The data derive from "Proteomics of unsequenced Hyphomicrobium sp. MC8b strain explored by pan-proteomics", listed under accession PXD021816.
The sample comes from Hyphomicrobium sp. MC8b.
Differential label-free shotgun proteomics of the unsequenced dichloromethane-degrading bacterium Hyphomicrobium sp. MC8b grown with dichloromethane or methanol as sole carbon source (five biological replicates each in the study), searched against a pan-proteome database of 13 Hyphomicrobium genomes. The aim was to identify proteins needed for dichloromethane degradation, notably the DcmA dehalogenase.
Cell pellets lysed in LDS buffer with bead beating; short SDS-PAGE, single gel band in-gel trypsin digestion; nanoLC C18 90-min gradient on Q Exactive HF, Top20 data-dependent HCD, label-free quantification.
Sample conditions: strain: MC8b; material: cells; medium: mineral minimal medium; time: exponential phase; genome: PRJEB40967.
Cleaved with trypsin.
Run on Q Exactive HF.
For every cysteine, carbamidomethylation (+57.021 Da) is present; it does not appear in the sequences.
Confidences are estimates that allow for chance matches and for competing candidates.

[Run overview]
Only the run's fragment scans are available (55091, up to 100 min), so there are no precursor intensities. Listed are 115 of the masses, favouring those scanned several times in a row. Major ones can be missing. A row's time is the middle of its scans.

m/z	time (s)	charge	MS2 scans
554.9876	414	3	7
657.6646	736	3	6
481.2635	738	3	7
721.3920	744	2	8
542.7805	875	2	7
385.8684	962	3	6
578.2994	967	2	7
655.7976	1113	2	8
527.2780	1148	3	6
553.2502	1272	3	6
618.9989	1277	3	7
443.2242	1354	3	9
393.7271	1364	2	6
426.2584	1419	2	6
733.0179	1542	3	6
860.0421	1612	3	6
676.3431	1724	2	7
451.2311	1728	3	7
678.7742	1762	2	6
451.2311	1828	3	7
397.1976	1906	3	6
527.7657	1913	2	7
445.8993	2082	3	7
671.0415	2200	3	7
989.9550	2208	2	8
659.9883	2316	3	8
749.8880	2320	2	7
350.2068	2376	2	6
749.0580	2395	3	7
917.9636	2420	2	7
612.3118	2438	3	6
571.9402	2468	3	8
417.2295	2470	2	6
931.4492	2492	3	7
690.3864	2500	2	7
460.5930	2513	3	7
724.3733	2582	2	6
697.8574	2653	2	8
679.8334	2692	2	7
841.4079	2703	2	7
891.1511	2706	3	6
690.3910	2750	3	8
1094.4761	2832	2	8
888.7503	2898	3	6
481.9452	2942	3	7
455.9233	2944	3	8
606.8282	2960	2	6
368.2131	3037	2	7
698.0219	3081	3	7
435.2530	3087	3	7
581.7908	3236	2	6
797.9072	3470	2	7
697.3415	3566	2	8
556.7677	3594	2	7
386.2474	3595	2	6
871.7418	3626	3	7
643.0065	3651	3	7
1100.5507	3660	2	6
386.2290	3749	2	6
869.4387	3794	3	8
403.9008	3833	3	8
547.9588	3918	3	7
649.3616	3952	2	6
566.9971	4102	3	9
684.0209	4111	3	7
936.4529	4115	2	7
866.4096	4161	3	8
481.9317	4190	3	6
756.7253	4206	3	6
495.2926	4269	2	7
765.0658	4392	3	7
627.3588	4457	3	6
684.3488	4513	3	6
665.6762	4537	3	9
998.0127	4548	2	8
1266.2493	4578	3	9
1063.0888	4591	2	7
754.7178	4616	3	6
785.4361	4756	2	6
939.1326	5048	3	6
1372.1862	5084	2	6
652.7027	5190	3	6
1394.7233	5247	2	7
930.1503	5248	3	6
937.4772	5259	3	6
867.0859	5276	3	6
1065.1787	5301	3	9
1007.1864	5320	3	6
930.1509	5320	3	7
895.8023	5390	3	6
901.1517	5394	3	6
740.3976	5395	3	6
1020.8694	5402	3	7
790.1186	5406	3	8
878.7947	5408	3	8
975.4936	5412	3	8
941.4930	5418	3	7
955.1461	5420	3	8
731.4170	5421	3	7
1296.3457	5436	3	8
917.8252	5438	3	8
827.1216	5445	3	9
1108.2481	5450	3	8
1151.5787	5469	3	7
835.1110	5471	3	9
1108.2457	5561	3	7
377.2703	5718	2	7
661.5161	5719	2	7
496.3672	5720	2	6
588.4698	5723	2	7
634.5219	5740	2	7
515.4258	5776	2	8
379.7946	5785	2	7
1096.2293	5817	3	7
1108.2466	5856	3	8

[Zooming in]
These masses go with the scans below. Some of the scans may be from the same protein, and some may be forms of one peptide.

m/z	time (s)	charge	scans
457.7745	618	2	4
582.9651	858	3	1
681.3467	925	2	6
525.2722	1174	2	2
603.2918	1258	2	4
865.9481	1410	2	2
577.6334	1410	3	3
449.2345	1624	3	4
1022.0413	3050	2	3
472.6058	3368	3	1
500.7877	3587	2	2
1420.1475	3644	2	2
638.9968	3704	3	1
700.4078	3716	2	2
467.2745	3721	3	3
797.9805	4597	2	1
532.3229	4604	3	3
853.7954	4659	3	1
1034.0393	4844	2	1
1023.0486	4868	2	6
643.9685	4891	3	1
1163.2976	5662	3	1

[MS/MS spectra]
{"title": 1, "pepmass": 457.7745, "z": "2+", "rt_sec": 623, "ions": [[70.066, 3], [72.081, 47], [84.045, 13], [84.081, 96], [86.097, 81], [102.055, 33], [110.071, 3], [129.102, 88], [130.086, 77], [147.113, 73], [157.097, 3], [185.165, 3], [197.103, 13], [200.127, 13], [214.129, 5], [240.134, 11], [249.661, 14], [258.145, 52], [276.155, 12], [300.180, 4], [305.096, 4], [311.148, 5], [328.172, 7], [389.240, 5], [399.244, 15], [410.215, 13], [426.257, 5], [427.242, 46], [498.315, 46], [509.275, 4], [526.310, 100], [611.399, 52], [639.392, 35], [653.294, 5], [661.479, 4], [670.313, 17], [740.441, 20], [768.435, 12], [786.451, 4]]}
Fragment ions:
147.113,y(1) +K
276.155,y(2) +E
389.240,y(3) +I
214.129,b(2) +GR
328.172,b(3) +N
427.242,b(4) +V
526.310,b(5) +V
639.392,b(6) +I
768.435,b(7) +E
129.102,y(1)-H2O
130.086,y(1)-NH3
258.145,y(2)-H2O
197.103,b(2)-NH3
311.148,b(3)-NH3
410.215,b(4)-NH3
300.180,a(3)
399.244,a(4)
498.315,a(5)
611.399,a(6)
740.441,a(7)
72.081,imm(V)
84.045,imm(E-H2O)
84.081,imm(K-NH3)
86.097,imm(L/I)
102.055,imm(E)
Possible sequences:
* GRNVVIEK (0.99)
Protein: Chaperonin GroEL (groEL, A0A1I7MYD5, Hyphomicrobium facile)

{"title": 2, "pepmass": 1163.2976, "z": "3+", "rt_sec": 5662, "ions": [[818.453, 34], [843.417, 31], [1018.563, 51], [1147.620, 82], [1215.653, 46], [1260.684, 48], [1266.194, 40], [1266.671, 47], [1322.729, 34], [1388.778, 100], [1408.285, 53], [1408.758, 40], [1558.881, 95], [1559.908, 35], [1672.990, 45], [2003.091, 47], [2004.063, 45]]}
Fragment ions:
1559.908,y(14)
1672.990,y(15) +L
2004.063,y(18) +SED
1266.671,y(24)++
1408.285,y(27)++ +AVL
843.417,b(8)
Possible sequences:
* AMLEDIAVLTGGTVISEDLGIKLETVTLD[+14.0157]MLGR (0.20)
* AMLEDIAVLTGGTVISEDLGIKLE[+14.0157]TVTLDMLGR (0.10)
The fragments leave the site open.
Protein: a variant or close relative of Chaperonin GroEL (groEL, A0A1I7MYD5, Hyphomicrobium facile), if the peptide is right

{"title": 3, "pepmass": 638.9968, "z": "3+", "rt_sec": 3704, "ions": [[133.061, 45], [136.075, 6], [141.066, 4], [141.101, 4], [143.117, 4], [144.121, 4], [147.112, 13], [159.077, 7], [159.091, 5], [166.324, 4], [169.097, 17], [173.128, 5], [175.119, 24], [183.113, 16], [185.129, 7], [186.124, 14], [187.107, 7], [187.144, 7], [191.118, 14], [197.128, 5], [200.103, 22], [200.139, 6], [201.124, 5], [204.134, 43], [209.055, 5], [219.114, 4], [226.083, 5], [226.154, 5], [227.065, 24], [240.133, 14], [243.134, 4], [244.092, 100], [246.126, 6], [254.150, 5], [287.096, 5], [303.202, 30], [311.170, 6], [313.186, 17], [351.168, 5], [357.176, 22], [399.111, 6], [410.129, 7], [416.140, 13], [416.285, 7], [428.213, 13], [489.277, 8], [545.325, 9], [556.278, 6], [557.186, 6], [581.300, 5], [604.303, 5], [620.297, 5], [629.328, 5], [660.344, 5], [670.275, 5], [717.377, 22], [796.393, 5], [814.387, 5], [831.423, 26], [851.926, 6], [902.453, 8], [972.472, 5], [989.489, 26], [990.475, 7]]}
Fragment ions:
147.112,y(1) +K
204.134,y(2) +G
303.202,y(3) +V
545.325,y(5) +E[+14.0157]V
717.377,y(7) +GD
831.423,y(8) +N
902.453,y(9) +A
989.489,y(10) +S
244.092,b(2) +DQ
357.176,b(3) +I
428.213,b(4) +A
556.278,b(5) +Q
186.124,y(2)-H2O
187.107,y(2)-NH3
814.387,y(8)-NH3
226.083,b(2)-H2O
227.065,b(2)-NH3
141.066,internal GT-H2O
159.077,internal GT
173.128,internal IS-CO
183.113,internal IS-H2O
185.129,internal IA
200.103,internal AQ
201.124,internal IS
243.134,internal E[+14.0157]V
287.096,internal NGD
313.186,internal QIA
Possible sequences:
* DQIAQVGTISANGDE[+14.0157]VVGK (0.65)
* DQIAQVGTISANGD[+14.0157]EVVGK (0.10)
The fragments leave the site open.
Protein: Chaperonin GroEL (groEL, A0A1I7MYD5, Hyphomicrobium facile), if the peptide is right

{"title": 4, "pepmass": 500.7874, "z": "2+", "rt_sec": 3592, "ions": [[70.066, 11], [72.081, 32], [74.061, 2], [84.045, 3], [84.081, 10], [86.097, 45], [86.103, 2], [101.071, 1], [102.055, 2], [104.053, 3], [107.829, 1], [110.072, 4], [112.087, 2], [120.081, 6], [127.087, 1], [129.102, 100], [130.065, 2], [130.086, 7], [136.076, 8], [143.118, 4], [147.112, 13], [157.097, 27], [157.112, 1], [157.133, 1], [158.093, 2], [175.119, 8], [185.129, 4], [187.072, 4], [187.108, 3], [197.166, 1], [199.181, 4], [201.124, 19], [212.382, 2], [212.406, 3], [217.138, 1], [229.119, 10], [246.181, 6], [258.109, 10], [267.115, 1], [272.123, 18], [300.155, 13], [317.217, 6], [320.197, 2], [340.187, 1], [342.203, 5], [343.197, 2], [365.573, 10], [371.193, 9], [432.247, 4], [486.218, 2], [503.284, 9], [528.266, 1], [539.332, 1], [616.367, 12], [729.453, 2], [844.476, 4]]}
Fragment ions:
147.112,y(1) +K
246.181,y(2) +V
317.217,y(3) +A
432.247,y(4) +N[+0.9840]
503.284,y(5) +A
616.367,y(6) +L
729.453,y(7) +I
844.476,y(8) +D
157.097,b(2) +GV
272.123,b(3) +D
130.086,y(1)-NH3
129.102,a(2)
157.133,internal LA-CO
185.129,internal LA
187.072,internal AN[+0.9840]
201.124,internal DI-CO
229.119,internal DI
258.109,internal AN[+0.9840]A
300.155,internal LAN[+0.9840]
342.203,internal DIL
371.193,internal LAN[+0.9840]A
72.081,imm(V)
84.081,imm(K-NH3)
86.097,imm(L/I)
Possible sequences:
* GVDILAN[+0.9840]AVK (0.99)
Protein: Chaperonin GroEL (groEL, A0A1I7MYD5, Hyphomicrobium facile)

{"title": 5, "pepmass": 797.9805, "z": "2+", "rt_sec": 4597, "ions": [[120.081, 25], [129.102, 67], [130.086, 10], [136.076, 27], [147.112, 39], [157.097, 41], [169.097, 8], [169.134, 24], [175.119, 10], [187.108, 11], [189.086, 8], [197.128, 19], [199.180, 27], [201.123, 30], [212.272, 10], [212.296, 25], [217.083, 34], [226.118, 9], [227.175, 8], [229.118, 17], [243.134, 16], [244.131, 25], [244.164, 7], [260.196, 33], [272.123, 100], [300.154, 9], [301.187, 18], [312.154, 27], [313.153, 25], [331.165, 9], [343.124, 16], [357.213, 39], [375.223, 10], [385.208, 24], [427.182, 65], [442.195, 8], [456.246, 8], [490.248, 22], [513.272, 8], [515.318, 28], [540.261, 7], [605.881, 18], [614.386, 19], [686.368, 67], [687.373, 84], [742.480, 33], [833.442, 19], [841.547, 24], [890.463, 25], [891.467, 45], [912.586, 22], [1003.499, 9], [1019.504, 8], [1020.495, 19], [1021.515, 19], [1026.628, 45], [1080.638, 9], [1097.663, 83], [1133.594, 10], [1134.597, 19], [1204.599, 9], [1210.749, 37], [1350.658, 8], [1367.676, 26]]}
Against scan 4, this peptide measures about 594.39 Da heavier. The peaks in common include that scan's b(2), b(3) and y(1). Moved by the same mass: scan 4's y(4) to 1026.628 (y(10) here), y(5) to 1097.663 (y(11) here), y(6) to 1210.749 (y(12) here).
Fragment ions:
147.112,y(1) +K
244.164,y(2) +P
301.187,y(3) +G
515.318,y(5) +TL
614.386,y(6) +V
742.480,y(7) +K
841.547,y(8) +V
912.586,y(9) +A
1026.628,y(10) +N
1097.663,y(11) +A
1210.749,y(12) +L
605.881,y(12)++
157.097,b(2) +GV
272.123,b(3) +D
385.208,b(4) +I
1080.638,b(11)
130.086,y(1)-NH3
129.102,a(2)
244.131,a(3)
357.213,a(4)
199.180,internal IL-CO
201.123,internal VT
227.175,internal IL
229.118,internal DI
Possible sequences:
* GVDILANAVKVTLGPK (0.99)
Protein: Chaperonin GroEL (groEL, A0A1I7MYD5, Hyphomicrobium facile)

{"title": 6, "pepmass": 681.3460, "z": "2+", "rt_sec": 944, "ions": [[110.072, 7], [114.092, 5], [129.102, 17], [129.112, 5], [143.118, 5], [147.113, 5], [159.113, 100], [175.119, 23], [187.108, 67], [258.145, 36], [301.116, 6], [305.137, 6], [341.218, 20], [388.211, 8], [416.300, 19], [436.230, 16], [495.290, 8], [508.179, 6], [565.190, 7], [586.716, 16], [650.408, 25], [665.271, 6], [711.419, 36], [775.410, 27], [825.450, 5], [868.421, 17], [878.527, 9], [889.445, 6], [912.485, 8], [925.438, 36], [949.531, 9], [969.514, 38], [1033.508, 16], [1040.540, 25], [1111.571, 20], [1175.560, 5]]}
Fragment ions:
175.119,y(1) +R
416.300,y(3) +LK
775.410,y(6) +PM[+15.9949]D
388.211,y(6)++
889.445,y(7) +N
1033.508,y(9) +GS
187.108,b(2) +SV
258.145,b(3) +A
711.419,y(6)-CH4SO
436.230,y(7)-H2O++
912.485,y(8)-CH4SO
969.514,y(9)-CH4SO
159.113,a(2)
129.112,imm(R)
Possible sequences:
* SVAAGSNPM[+15.9949]DLKR (0.99)
Protein: a variant or close relative of Chaperonin GroEL (groEL, A0A1I7MYD5, Hyphomicrobium facile)

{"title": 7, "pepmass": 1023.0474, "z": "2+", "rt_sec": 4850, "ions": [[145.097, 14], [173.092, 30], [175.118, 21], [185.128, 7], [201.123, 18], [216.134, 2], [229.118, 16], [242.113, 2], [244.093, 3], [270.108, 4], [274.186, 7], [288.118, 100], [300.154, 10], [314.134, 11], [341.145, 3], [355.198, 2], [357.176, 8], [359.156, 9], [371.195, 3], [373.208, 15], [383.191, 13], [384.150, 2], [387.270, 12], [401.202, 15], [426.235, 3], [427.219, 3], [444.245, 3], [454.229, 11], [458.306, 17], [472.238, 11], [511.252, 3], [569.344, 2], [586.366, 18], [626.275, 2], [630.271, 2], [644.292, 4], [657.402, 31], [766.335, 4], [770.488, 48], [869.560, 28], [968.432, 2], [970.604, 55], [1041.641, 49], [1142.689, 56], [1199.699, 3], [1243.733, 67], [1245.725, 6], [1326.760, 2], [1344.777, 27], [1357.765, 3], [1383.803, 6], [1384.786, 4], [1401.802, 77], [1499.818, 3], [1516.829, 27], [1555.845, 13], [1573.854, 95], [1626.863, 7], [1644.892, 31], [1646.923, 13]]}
Fragment ions:
175.118,y(1) +R
274.186,y(2) +V
387.270,y(3) +I
458.306,y(4) +A
586.366,y(5) +Q
657.402,y(6) +A
770.488,y(7) +L
869.560,y(8) +V
970.604,y(9) +T
1041.641,y(10) +A
1142.689,y(11) +T
1243.733,y(12) +T
1344.777,y(13) +T
1401.802,y(14) +G
1516.829,y(15) +D
1573.854,y(16) +G
1644.892,y(17) +A
173.092,b(2) +TA
288.118,b(3) +D
401.202,b(4) +L
472.238,b(5) +A
644.292,b(7) +GD
569.344,y(5)-NH3
1326.760,y(13)-H2O
1383.803,y(14)-H2O
1384.786,y(14)-NH3
1499.818,y(15)-NH3
1555.845,y(16)-H2O
1626.863,y(17)-H2O
270.108,b(3)-H2O
383.191,b(4)-H2O
454.229,b(5)-H2O
511.252,b(6)-H2O
626.275,b(7)-H2O
145.097,a(2)
373.208,a(4)
444.245,a(5)
185.128,internal LA
201.123,internal TV
229.118,internal DL
244.093,internal AGD
300.154,internal ADL
357.176,internal DLAG
371.195,internal ADLA
Possible sequences:
* TADLAGDGTTTATVLAQAIVR (0.99)
Protein: Chaperonin GroEL (groEL, A0A1I7MYD5, Hyphomicrobium facile)

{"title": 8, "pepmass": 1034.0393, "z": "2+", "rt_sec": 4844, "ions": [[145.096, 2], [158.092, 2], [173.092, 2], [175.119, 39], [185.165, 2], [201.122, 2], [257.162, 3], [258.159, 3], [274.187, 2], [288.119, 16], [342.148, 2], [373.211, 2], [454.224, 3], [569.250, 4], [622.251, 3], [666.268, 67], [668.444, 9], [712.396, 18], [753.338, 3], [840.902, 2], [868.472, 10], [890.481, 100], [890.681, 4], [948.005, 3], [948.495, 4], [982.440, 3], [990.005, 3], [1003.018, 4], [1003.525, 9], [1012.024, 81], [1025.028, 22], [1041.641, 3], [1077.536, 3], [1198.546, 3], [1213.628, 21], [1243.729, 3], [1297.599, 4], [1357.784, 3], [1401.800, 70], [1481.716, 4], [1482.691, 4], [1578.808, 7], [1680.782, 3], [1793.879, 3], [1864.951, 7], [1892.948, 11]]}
Against scan 7, this peptide measures about 21.98 Da heavier. Shared peaks include scan 7's b(2), b(3), y(1), y(2), y(10), y(12) and y(14). Moved by the same mass: that scan's b(7) to 666.268.
Fragment ions:
175.119,y(1) +R
274.187,y(2) +V
1041.641,y(10)
1243.729,y(12) +TT
1401.800,y(14) +GT
890.481,y(18)++
948.005,y(19)++ +D
173.092,b(2) +TA
288.119,b(3) +D
666.268,b(7)
1297.599,b(14)
1481.716,b(16) +LA
1680.782,b(18) +QA
1793.879,b(19) +I
1892.948,b(20) +V
158.092,y(1)-NH3
257.162,y(2)-NH3
1578.808,y(16)-NH3
454.224,b(5)-H2O
145.096,a(2)
1864.951,a(20)
1025.028,precursor-H2O++
201.122,internal TV
Possible sequences:
* TADLAGDGTTTATVLAQAIVR and a sodium ion in place of a proton (+21.982 Da), position not fixed by the fragments (0.90)
Protein: Chaperonin GroEL (groEL, A0A1I7MYD5, Hyphomicrobium facile)

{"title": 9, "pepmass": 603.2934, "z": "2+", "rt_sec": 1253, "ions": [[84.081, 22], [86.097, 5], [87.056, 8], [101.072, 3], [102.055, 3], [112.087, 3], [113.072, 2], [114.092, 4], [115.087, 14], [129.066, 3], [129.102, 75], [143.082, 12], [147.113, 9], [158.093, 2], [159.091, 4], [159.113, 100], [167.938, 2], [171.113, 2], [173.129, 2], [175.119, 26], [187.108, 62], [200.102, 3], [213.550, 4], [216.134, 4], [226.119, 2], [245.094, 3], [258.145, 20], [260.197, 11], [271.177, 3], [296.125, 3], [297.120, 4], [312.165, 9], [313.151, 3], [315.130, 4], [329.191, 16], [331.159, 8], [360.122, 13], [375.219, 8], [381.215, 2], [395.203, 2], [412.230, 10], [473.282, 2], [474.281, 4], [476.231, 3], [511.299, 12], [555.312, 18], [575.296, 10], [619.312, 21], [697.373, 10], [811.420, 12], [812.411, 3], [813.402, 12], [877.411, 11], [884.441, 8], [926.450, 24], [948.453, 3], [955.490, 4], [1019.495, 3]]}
Against scan 6, the neutral mass is about 156.11 Da lighter. Shared peaks include scan 6's b(2) and b(3). Moved by the same mass: that scan's y(3) to 260.197 (y(2) here), y(6) to 619.312 (y(5) here), y(9) to 877.411 (y(8) here).
Fragment ions:
147.113,y(1) +K
260.197,y(2) +L
375.219,y(3) +D
619.312,y(5) +PM[+15.9949]
877.411,y(8) +GSN
948.453,y(9) +A
1019.495,y(10) +A
187.108,b(2) +SV
258.145,b(3) +A
129.102,y(1)-H2O
555.312,y(5)-CH4SO
955.490,y(10)-CH4SO
159.113,a(2)
200.102,internal AAG
360.122,internal PM[+15.9949]D
84.081,imm(K-NH3)
86.097,imm(L/I)
87.056,imm(N)
Possible sequences:
* SVAAGSNPM[+15.9949]DLK (0.99)
Protein: a variant or close relative of Chaperonin GroEL (groEL, A0A1I7MYD5, Hyphomicrobium facile)

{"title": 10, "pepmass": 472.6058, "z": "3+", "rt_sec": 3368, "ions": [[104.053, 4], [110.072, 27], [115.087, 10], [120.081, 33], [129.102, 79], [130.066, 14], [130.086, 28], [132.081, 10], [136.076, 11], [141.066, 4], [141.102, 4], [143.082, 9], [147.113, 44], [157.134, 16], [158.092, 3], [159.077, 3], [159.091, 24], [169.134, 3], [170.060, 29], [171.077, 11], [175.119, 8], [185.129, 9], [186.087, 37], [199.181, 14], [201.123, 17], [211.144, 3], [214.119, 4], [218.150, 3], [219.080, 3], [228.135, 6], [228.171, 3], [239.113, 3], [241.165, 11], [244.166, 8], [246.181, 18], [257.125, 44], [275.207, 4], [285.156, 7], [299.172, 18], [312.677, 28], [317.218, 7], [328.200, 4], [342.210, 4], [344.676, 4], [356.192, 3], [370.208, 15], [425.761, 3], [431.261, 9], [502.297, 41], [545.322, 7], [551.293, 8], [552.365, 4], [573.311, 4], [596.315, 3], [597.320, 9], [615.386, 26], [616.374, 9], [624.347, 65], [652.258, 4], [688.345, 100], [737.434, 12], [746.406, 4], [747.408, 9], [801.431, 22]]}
Compared with scan 4, the neutral mass is about 415.24 Da heavier. Shared peaks include scan 4's y(1), y(2) and y(3).
Fragment ions:
147.113,y(1) +K
246.181,y(2) +V
317.218,y(3) +A
431.261,y(4) +N
502.297,y(5) +A
615.386,y(6) +L
573.311,b(5)
688.345,b(6) +D
344.676,b(6)++
801.431,b(7) +I
129.102,y(1)-H2O
130.086,y(1)-NH3
228.171,y(2)-H2O
624.347,b(6)-CH4SO
737.434,b(7)-CH4SO
545.322,a(5)
257.125,internal ANA
285.156,internal NAV
299.172,internal LAN
356.192,internal ANAV
370.208,internal LANA
104.053,imm(M)
Possible sequences:
* M[+15.9949]LRGVDILANAVK (0.99)
Protein: Chaperonin GroEL (groEL, A0A1I7MYD5, Hyphomicrobium facile)

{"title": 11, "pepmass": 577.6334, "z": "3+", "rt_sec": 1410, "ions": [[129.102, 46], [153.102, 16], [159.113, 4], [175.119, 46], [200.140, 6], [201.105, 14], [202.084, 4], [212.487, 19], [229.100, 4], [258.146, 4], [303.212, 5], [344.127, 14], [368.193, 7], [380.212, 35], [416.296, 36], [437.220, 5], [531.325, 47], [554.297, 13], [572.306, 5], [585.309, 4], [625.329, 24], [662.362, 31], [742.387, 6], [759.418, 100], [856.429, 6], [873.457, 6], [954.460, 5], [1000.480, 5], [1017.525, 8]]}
Fragment ions:
175.119,y(1) +R
303.212,y(2) +K
416.296,y(3) +L
531.325,y(4) +D
662.362,y(5) +M
759.418,y(6) +P
380.212,y(6)++
873.457,y(7) +N
1017.525,y(9) +GS
572.306,b(6)
200.140,y(3)-NH3++
742.387,y(6)-NH3
856.429,y(7)-NH3
1000.480,y(9)-NH3
368.193,b(4)-H2O
554.297,b(6)-H2O
625.329,b(7)-H2O
954.460,b(11)-H2O
201.105,internal PM-CO
202.084,internal SN
229.100,internal PM
258.146,internal SVA
344.127,internal PMD
585.309,internal PMDLK
Possible sequences:
* EGAKSVAAGSNPMDLKR (0.99)
Protein: a variant or close relative of Chaperonin GroEL (groEL, A0A1I7MYD5, Hyphomicrobium facile)

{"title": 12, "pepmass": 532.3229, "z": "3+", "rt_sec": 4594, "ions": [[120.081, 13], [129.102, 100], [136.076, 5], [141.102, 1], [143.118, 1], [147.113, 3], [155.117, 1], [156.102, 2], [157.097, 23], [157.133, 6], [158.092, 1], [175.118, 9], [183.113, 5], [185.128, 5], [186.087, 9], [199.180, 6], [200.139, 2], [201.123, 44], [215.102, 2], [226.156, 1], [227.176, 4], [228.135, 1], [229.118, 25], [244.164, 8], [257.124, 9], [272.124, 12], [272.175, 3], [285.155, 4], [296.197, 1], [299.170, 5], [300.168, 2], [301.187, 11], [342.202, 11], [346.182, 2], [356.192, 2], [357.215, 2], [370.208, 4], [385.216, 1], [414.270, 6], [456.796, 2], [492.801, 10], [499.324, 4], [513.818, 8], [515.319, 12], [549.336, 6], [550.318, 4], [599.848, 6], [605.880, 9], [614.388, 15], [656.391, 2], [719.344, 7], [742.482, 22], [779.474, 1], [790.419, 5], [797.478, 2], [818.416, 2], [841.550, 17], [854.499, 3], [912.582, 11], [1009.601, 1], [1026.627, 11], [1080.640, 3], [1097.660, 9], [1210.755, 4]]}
Same neutral mass as scan 5, at another charge and at about the same time. Shared peaks include scan 5's y(6), y(7), y(8), y(9), y(10), y(11), y(12) and y(12)++.
Fragment ions:
147.113,y(1) +K
244.164,y(2) +P
301.187,y(3) +G
414.270,y(4) +L
515.319,y(5) +T
614.388,y(6) +V
742.482,y(7) +K
841.550,y(8) +V
912.582,y(9) +A
456.796,y(9)++
1026.627,y(10) +N
513.818,y(10)++
1097.660,y(11) +A
549.336,y(11)++
1210.755,y(12) +L
605.880,y(12)++
157.097,b(2) +GV
272.124,b(3) +D
1080.640,b(11)
226.156,y(2)-H2O
1009.601,y(10)-NH3
129.102,a(2)
157.133,internal LA-CO
158.092,internal AN-CO
183.113,internal VT-H2O
185.128,internal LA
186.087,internal AN
199.180,internal IL-CO
201.123,internal VT
215.102,internal VD
227.176,internal IL
229.118,internal DI
257.124,internal ANA
285.155,internal NAV
299.170,internal LAN
342.202,internal DIL
356.192,internal ANAV
370.208,internal LANA
Possible sequences:
* GVDILANAVKVTLGPK (0.99)
Protein: Chaperonin GroEL (groEL, A0A1I7MYD5, Hyphomicrobium facile)

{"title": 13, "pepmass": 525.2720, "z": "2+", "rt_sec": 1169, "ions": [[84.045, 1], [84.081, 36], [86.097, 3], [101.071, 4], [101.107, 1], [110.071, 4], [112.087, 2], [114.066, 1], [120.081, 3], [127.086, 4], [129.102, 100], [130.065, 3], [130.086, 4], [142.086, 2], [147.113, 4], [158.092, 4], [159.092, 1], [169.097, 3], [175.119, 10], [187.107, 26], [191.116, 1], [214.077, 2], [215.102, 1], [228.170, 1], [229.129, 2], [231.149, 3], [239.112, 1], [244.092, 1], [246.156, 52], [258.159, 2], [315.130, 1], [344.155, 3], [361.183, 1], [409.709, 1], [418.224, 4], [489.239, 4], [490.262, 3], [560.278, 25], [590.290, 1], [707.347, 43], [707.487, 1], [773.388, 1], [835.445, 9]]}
Fragment ions:
175.119,y(1) +R
246.156,y(2) +A
361.183,y(3) +D
489.239,y(4) +Q
560.278,y(5) +A
707.347,y(6) +F
835.445,y(7) +K
418.224,y(7)++
215.102,b(2) +DV
490.262,b(4) +KF
158.092,y(1)-NH3
229.129,y(2)-NH3
344.155,y(3)-NH3
409.709,y(7)-NH3++
187.107,a(2)
228.170,internal VK
244.092,internal QD
315.130,internal AQD
84.045,imm(Q-NH3)
84.081,imm(K-NH3)
101.071,imm(Q)
101.107,imm(K)
112.087,imm(R-NH3)
120.081,imm(F)
Possible sequences:
* DVKFAQDAR (0.99)
Protein: a variant or close relative of Chaperonin GroEL (groEL, A0A1I7MYD5, Hyphomicrobium facile)

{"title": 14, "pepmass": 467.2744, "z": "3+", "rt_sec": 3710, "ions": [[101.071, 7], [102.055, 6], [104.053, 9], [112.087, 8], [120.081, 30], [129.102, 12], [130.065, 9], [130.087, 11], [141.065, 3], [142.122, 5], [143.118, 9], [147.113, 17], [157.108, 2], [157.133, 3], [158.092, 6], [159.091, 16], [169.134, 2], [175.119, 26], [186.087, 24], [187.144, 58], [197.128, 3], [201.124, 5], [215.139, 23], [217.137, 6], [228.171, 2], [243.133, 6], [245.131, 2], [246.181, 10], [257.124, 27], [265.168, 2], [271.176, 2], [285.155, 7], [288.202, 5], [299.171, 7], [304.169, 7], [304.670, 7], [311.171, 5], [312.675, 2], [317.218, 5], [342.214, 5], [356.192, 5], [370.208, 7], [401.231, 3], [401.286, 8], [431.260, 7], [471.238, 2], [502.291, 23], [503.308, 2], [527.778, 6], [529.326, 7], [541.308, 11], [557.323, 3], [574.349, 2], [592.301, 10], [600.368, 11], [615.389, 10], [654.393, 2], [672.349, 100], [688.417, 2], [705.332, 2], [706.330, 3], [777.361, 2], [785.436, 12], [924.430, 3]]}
Relative to scan 10, the neutral mass is about 15.99 Da lighter. Recurring here: that scan's y(1), y(2), y(3), y(4), y(5) and y(6). Shifted by that mass: scan 10's b(5) to 557.323, b(6) to 672.349, b(7) to 785.436.
Fragment ions:
147.113,y(1) +K
246.181,y(2) +V
317.218,y(3) +A
431.260,y(4) +N
502.291,y(5) +A
615.389,y(6) +L
245.131,b(2) +ML
401.231,b(3) +R
201.124,b(3)++
557.323,b(5) +GV
672.349,b(6) +D
785.436,b(7) +I
129.102,y(1)-H2O
130.087,y(1)-NH3
228.171,y(2)-H2O
217.137,a(2)
529.326,a(5)
257.124,internal ANA
285.155,internal NAV
299.171,internal LAN
356.192,internal ANAV
370.208,internal LANA
104.053,imm(M)
112.087,imm(R-NH3)
Possible sequences:
* MLRGVDILANAVK (0.99)
Protein: Chaperonin GroEL (groEL, A0A1I7MYD5, Hyphomicrobium facile)

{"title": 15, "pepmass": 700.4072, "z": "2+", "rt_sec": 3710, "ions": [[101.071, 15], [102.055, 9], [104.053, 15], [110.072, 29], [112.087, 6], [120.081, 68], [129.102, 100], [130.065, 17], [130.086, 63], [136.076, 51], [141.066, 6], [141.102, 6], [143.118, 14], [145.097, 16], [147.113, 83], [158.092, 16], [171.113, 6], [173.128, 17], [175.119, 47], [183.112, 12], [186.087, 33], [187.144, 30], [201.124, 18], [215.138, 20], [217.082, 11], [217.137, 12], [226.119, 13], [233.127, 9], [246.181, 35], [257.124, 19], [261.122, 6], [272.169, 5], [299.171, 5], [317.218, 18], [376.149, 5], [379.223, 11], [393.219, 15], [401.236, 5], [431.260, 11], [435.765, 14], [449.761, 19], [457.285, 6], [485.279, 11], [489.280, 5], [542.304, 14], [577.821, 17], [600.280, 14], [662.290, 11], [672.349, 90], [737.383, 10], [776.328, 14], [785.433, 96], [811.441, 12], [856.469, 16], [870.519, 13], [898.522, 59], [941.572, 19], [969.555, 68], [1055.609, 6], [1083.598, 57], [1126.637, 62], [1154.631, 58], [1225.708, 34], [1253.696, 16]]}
The same neutral mass as scan 14, in a different charge state and at about the same time. Shared peaks include that scan's b(3), b(6), b(7), y(1), y(2), y(3) and y(4).
Fragment ions:
147.113,y(1) +K
246.181,y(2) +V
317.218,y(3) +A
431.260,y(4) +N
401.236,b(3) +MLR
672.349,b(6) +GVD
785.433,b(7) +I
393.219,b(7)++
898.522,b(8) +L
449.761,b(8)++
969.555,b(9) +A
485.279,b(9)++
1083.598,b(10) +N
542.304,b(10)++
1154.631,b(11) +A
577.821,b(11)++
1253.696,b(12) +V
129.102,y(1)-H2O
130.086,y(1)-NH3
217.137,a(2)
870.519,a(8)
1055.609,a(10)
1126.637,a(11)
1225.708,a(12)
143.118,internal AV-CO
158.092,internal AN-CO
171.113,internal AV
186.087,internal AN
257.124,internal ANA
299.171,internal LAN
104.053,imm(M)
112.087,imm(R-NH3)
Possible sequences:
* MLRGVDILANAVK (0.99)
Protein: Chaperonin GroEL (groEL, A0A1I7MYD5, Hyphomicrobium facile)

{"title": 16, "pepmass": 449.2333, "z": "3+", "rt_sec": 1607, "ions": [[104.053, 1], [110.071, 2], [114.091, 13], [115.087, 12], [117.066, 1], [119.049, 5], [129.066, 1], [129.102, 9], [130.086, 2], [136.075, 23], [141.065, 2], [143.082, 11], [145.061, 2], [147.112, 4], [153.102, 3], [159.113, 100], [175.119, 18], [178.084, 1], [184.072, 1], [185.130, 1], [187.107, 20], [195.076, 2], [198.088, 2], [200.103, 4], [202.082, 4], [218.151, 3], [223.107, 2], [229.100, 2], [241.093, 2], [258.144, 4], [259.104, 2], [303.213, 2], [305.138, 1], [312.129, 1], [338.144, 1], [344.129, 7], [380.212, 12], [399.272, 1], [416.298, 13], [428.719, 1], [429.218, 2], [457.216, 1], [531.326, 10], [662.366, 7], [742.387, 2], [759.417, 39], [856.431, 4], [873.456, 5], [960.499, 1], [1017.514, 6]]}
Against scan 6, the neutral mass is about 16.00 Da lighter. Shared peaks include scan 6's b(2), b(3), y(1) and y(3). Moved by the same mass, divided by the ion's charge: scan 6's y(6) to 759.417, y(6)++ to 380.212, y(7) to 873.456, y(9) to 1017.514.
Fragment ions:
175.119,y(1) +R
303.213,y(2) +K
416.298,y(3) +L
531.326,y(4) +D
662.366,y(5) +M
759.417,y(6) +P
380.212,y(6)++
873.456,y(7) +N
960.499,y(8) +S
1017.514,y(9) +G
187.107,b(2) +SV
258.144,b(3) +A
399.272,y(3)-NH3
742.387,y(6)-NH3
856.431,y(7)-NH3
428.719,y(7)-NH3++
159.113,a(2)
115.087,internal AA-CO
117.066,internal GS-CO
129.066,internal AG
143.082,internal AA
145.061,internal GS
184.072,internal SN-H2O
200.103,internal AAG
202.082,internal SN
229.100,internal PM
241.093,internal GSN-H2O
259.104,internal GSN
344.129,internal PMD
104.053,imm(M)
Possible sequences:
* SVAAGSNPMDLKR (0.99)
Protein: a variant or close relative of Chaperonin GroEL (groEL, A0A1I7MYD5, Hyphomicrobium facile)

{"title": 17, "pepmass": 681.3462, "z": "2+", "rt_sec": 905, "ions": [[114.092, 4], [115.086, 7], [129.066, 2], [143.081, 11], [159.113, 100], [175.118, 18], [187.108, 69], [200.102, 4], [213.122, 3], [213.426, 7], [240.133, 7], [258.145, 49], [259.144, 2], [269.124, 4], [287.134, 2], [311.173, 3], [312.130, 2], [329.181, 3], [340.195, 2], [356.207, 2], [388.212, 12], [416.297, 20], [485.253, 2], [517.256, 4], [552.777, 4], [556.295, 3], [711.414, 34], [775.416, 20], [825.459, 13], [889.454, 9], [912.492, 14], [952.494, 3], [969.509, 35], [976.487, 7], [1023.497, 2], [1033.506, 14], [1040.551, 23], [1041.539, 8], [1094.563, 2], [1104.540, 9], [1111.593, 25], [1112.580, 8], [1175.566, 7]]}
The same precursor as scan 6. Shared peaks include that scan's b(2), b(3), y(1), y(3), y(6), y(6)++, y(7) and y(9).
Fragment ions:
175.118,y(1) +R
416.297,y(3) +LK
775.416,y(6) +PM[+15.9949]D
388.212,y(6)++
889.454,y(7) +N
976.487,y(8) +S
1033.506,y(9) +G
517.256,y(9)++
1104.540,y(10) +A
552.777,y(10)++
187.108,b(2) +SV
258.145,b(3) +A
329.181,b(4) +A
711.414,y(6)-CH4SO
356.207,y(6)-CH4SO++
825.459,y(7)-CH4SO
912.492,y(8)-CH4SO
969.509,y(9)-CH4SO
1040.551,y(10)-CH4SO
240.133,b(3)-H2O
311.173,b(4)-H2O
159.113,a(2)
115.086,internal AA-CO
129.066,internal AG
143.081,internal AA
200.102,internal AAG
287.134,internal AAGS
Possible sequences:
* SVAAGSNPM[+15.9949]DLKR (0.99)
Protein: a variant or close relative of Chaperonin GroEL (groEL, A0A1I7MYD5, Hyphomicrobium facile)

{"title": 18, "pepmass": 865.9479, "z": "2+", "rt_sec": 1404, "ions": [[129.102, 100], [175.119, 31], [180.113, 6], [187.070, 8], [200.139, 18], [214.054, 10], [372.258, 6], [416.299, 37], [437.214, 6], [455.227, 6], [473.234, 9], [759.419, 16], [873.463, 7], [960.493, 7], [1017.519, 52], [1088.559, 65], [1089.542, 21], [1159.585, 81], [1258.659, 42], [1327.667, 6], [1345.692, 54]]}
The same neutral mass as scan 11, at another charge and at about the same time. Shared peaks include that scan's y(1), y(3), y(6), y(7) and y(9).
Fragment ions:
175.119,y(1) +R
416.299,y(3) +LK
759.419,y(6) +PMD
873.463,y(7) +N
960.493,y(8) +S
1017.519,y(9) +G
1088.559,y(10) +A
1159.585,y(11) +A
1258.659,y(12) +V
1345.692,y(13) +S
187.070,b(2) +EG
473.234,b(5) +AKS
1327.667,y(13)-H2O
455.227,b(5)-H2O
200.139,internal AK
Possible sequences:
* EGAKSVAAGSNPMDLKR (0.99)
Protein: a variant or close relative of Chaperonin GroEL (groEL, A0A1I7MYD5, Hyphomicrobium facile)

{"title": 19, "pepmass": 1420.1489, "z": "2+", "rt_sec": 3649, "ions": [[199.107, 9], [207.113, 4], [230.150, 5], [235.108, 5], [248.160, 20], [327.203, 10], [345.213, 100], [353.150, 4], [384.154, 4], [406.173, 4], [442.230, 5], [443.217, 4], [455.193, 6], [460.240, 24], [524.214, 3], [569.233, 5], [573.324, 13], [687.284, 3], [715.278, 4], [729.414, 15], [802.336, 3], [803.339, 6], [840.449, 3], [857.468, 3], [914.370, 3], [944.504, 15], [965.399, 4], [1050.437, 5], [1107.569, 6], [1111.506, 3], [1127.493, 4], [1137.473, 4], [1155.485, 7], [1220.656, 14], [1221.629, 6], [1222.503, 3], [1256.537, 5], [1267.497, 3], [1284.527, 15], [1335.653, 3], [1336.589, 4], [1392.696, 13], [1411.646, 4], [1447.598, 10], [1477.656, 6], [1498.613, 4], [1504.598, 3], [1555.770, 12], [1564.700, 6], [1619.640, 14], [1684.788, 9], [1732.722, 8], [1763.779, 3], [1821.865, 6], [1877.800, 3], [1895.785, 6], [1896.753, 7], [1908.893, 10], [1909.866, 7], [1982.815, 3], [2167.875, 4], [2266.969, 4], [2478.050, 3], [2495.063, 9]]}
Fragment ions: none made
Possible sequences: no reliable match

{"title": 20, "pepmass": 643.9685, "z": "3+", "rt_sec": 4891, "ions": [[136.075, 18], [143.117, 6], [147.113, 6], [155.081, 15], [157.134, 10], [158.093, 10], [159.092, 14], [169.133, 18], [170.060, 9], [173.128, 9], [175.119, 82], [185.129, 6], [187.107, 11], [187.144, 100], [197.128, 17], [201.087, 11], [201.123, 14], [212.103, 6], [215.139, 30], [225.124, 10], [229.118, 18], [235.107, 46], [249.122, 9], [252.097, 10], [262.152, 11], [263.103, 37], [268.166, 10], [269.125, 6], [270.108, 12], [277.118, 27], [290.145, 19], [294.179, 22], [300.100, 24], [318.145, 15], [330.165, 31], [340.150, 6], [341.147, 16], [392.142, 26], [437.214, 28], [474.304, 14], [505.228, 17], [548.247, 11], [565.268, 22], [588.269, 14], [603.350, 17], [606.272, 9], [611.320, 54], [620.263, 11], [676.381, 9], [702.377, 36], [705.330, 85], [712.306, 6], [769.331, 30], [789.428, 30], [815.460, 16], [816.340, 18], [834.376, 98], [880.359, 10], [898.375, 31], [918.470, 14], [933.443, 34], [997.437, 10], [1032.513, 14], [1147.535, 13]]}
Fragment ions:
175.119,y(1) +R
290.145,y(2) +D
437.214,y(3) +F
565.268,y(4) +Q
712.306,y(5) +M[+15.9949]
769.331,y(6) +G
898.375,y(7) +E
997.437,y(8) +V
215.139,b(2) +TL
330.165,b(3) +D
606.272,b(5) +FE
834.376,b(7) +LD
933.443,b(8) +V
1032.513,b(9) +V
158.093,y(1)-NH3
548.247,y(4)-NH3
705.330,y(6)-CH4SO
880.359,y(7)-H2O
1147.535,y(10)-CH4SO
197.128,b(2)-H2O
588.269,b(5)-H2O
187.144,a(2)
201.123,internal LD-CO
229.118,internal LD
235.107,internal DF-CO
249.122,internal FE-CO
263.103,internal DF
277.118,internal FE
392.142,internal DFE
505.228,internal LDFE
Possible sequences:
* TLDFELDVVEGM[+15.9949]QFDR (0.99)
Protein: Chaperonin GroEL (groEL, A0A1I7MYD5, Hyphomicrobium facile)

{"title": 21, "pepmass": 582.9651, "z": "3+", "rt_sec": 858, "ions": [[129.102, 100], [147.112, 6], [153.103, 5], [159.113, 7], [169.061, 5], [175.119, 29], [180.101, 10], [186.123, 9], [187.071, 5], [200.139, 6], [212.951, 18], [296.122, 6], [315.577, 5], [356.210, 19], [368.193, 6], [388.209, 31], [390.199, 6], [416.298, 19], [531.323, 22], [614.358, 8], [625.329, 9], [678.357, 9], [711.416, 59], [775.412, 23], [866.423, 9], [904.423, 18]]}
Against scan 18, this peptide measures about 15.99 Da heavier. The peaks in common include that scan's b(2), y(1) and y(3). Shifted by that mass: scan 18's y(6) to 775.412.
Fragment ions:
175.119,y(1) +R
416.298,y(3) +LK
531.323,y(4) +D
678.357,y(5) +M[+15.9949]
775.412,y(6) +P
388.209,y(6)++
187.071,b(2) +EG
200.139,y(3)-NH3++
614.358,y(5)-CH4SO
711.416,y(6)-CH4SO
356.210,y(6)-CH4SO++
169.061,b(2)-H2O
368.193,b(4)-H2O
625.329,b(7)-H2O
Possible sequences:
* EGAKSVAAGSNPM[+15.9949]DLKR (0.90)
Protein: a variant or close relative of Chaperonin GroEL (groEL, A0A1I7MYD5, Hyphomicrobium facile)

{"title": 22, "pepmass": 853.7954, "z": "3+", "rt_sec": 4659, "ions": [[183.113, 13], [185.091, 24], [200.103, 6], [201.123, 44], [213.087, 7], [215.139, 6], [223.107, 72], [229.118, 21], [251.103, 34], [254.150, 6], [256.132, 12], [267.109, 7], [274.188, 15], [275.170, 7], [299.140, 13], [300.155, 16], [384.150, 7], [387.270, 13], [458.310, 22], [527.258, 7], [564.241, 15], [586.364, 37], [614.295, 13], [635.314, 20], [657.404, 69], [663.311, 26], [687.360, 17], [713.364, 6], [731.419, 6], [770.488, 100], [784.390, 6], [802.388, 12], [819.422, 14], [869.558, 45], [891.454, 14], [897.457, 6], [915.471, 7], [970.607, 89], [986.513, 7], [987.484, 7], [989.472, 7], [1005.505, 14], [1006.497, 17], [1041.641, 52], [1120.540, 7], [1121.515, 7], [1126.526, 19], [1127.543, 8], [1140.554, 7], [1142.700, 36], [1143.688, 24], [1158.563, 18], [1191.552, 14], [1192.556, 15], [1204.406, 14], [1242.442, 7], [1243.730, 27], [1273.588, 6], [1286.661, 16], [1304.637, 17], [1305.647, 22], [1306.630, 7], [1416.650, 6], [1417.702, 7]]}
Relative to scan 7, this peptide measures about 514.28 Da heavier. Shared peaks include scan 7's y(5), y(6), y(7), y(8), y(9), y(10), y(11) and y(12). Moved by the same mass: that scan's b(2) to 687.360 (b(7) here), b(3) to 802.388 (b(8) here), b(4) to 915.471 (b(9) here), b(5) to 986.513 (b(10) here), b(7) to 1158.563 (b(12) here).
Fragment ions:
274.188,y(2) +VR
387.270,y(3) +I
458.310,y(4) +A
586.364,y(5) +Q
657.404,y(6) +A
770.488,y(7) +L
869.558,y(8) +V
970.607,y(9) +T
1041.641,y(10) +A
1142.700,y(11) +T
1243.730,y(12) +T
229.118,b(2) +EV
300.155,b(3) +A
687.360,b(7)
802.388,b(8) +D
915.471,b(9) +L
986.513,b(10) +A
1158.563,b(12) +GD
784.390,b(8)-H2O
897.457,b(9)-H2O
1140.554,b(12)-H2O
201.123,a(2)
200.103,internal AQ
Possible sequences:
* EVASKTADLAGDGTTTATVLAQAIVR (0.99)
Protein: Chaperonin GroEL (groEL, A0A1I7MYD5, Hyphomicrobium facile)
Probable co-eluting peptide: SYAPDVKLEHILADNCAMQLIR (3+, m/z 853.10): b(2) 251.103, y(6) 731.419, y(7) 891.454, y(10) 1191.552, y(11) 1304.637

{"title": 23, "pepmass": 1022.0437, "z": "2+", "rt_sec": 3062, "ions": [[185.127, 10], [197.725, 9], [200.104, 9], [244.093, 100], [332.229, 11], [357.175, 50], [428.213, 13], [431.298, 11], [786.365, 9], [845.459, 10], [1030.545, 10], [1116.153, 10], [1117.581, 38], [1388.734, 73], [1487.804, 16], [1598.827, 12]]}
Fragment ions: none made
Possible sequences: not identified

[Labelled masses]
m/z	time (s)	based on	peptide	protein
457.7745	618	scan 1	GRNVVIEK	groEL
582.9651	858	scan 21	EGAKSVAAGSNPM[+15.9949]DLKR	a variant or close relative of groEL
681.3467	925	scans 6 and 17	SVAAGSNPM[+15.9949]DLKR	a variant or close relative of groEL
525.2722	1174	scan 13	DVKFAQDAR	a variant or close relative of groEL
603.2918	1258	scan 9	SVAAGSNPM[+15.9949]DLK	a variant or close relative of groEL
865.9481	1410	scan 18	EGAKSVAAGSNPMDLKR	a variant or close relative of groEL
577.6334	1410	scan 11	EGAKSVAAGSNPMDLKR	a variant or close relative of groEL
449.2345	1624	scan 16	SVAAGSNPMDLKR	a variant or close relative of groEL
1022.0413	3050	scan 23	no label	-
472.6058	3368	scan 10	M[+15.9949]LRGVDILANAVK	groEL
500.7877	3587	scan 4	GVDILAN[+0.9840]AVK	groEL
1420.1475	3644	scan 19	no label	-
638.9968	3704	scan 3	DQIAQVGTISANGDE[+14.0157]VVGK (uncertain)	groEL, if the peptide is right
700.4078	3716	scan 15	MLRGVDILANAVK	groEL
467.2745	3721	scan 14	MLRGVDILANAVK	groEL
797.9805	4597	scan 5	GVDILANAVKVTLGPK	groEL
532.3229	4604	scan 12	GVDILANAVKVTLGPK	groEL
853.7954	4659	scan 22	EVASKTADLAGDGTTTATVLAQAIVR	groEL
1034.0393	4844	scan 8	TADLAGDGTTTATVLAQAIVR with a sodium ion in place of a proton (+21.982 Da); the site is not settled	groEL
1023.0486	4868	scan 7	TADLAGDGTTTATVLAQAIVR	groEL
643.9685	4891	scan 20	TLDFELDVVEGM[+15.9949]QFDR	groEL
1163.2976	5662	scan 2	AMLEDIAVLTGGTVISEDLGIKLETVTLD[+14.0157]MLGR (only a guess)	a variant or close relative of groEL, if the peptide is right

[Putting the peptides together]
- Scans 1, 4, 5, 6, 7, 8, 9, 10, 11, 12, 13, 14, 15, 16, 17, 18, 20, 21 and 22: 11 peptides of Chaperonin GroEL (groEL, A0A1I7MYD5, Hyphomicrobium facile) or of its close relatives. Scans 2 and 3 may belong here too.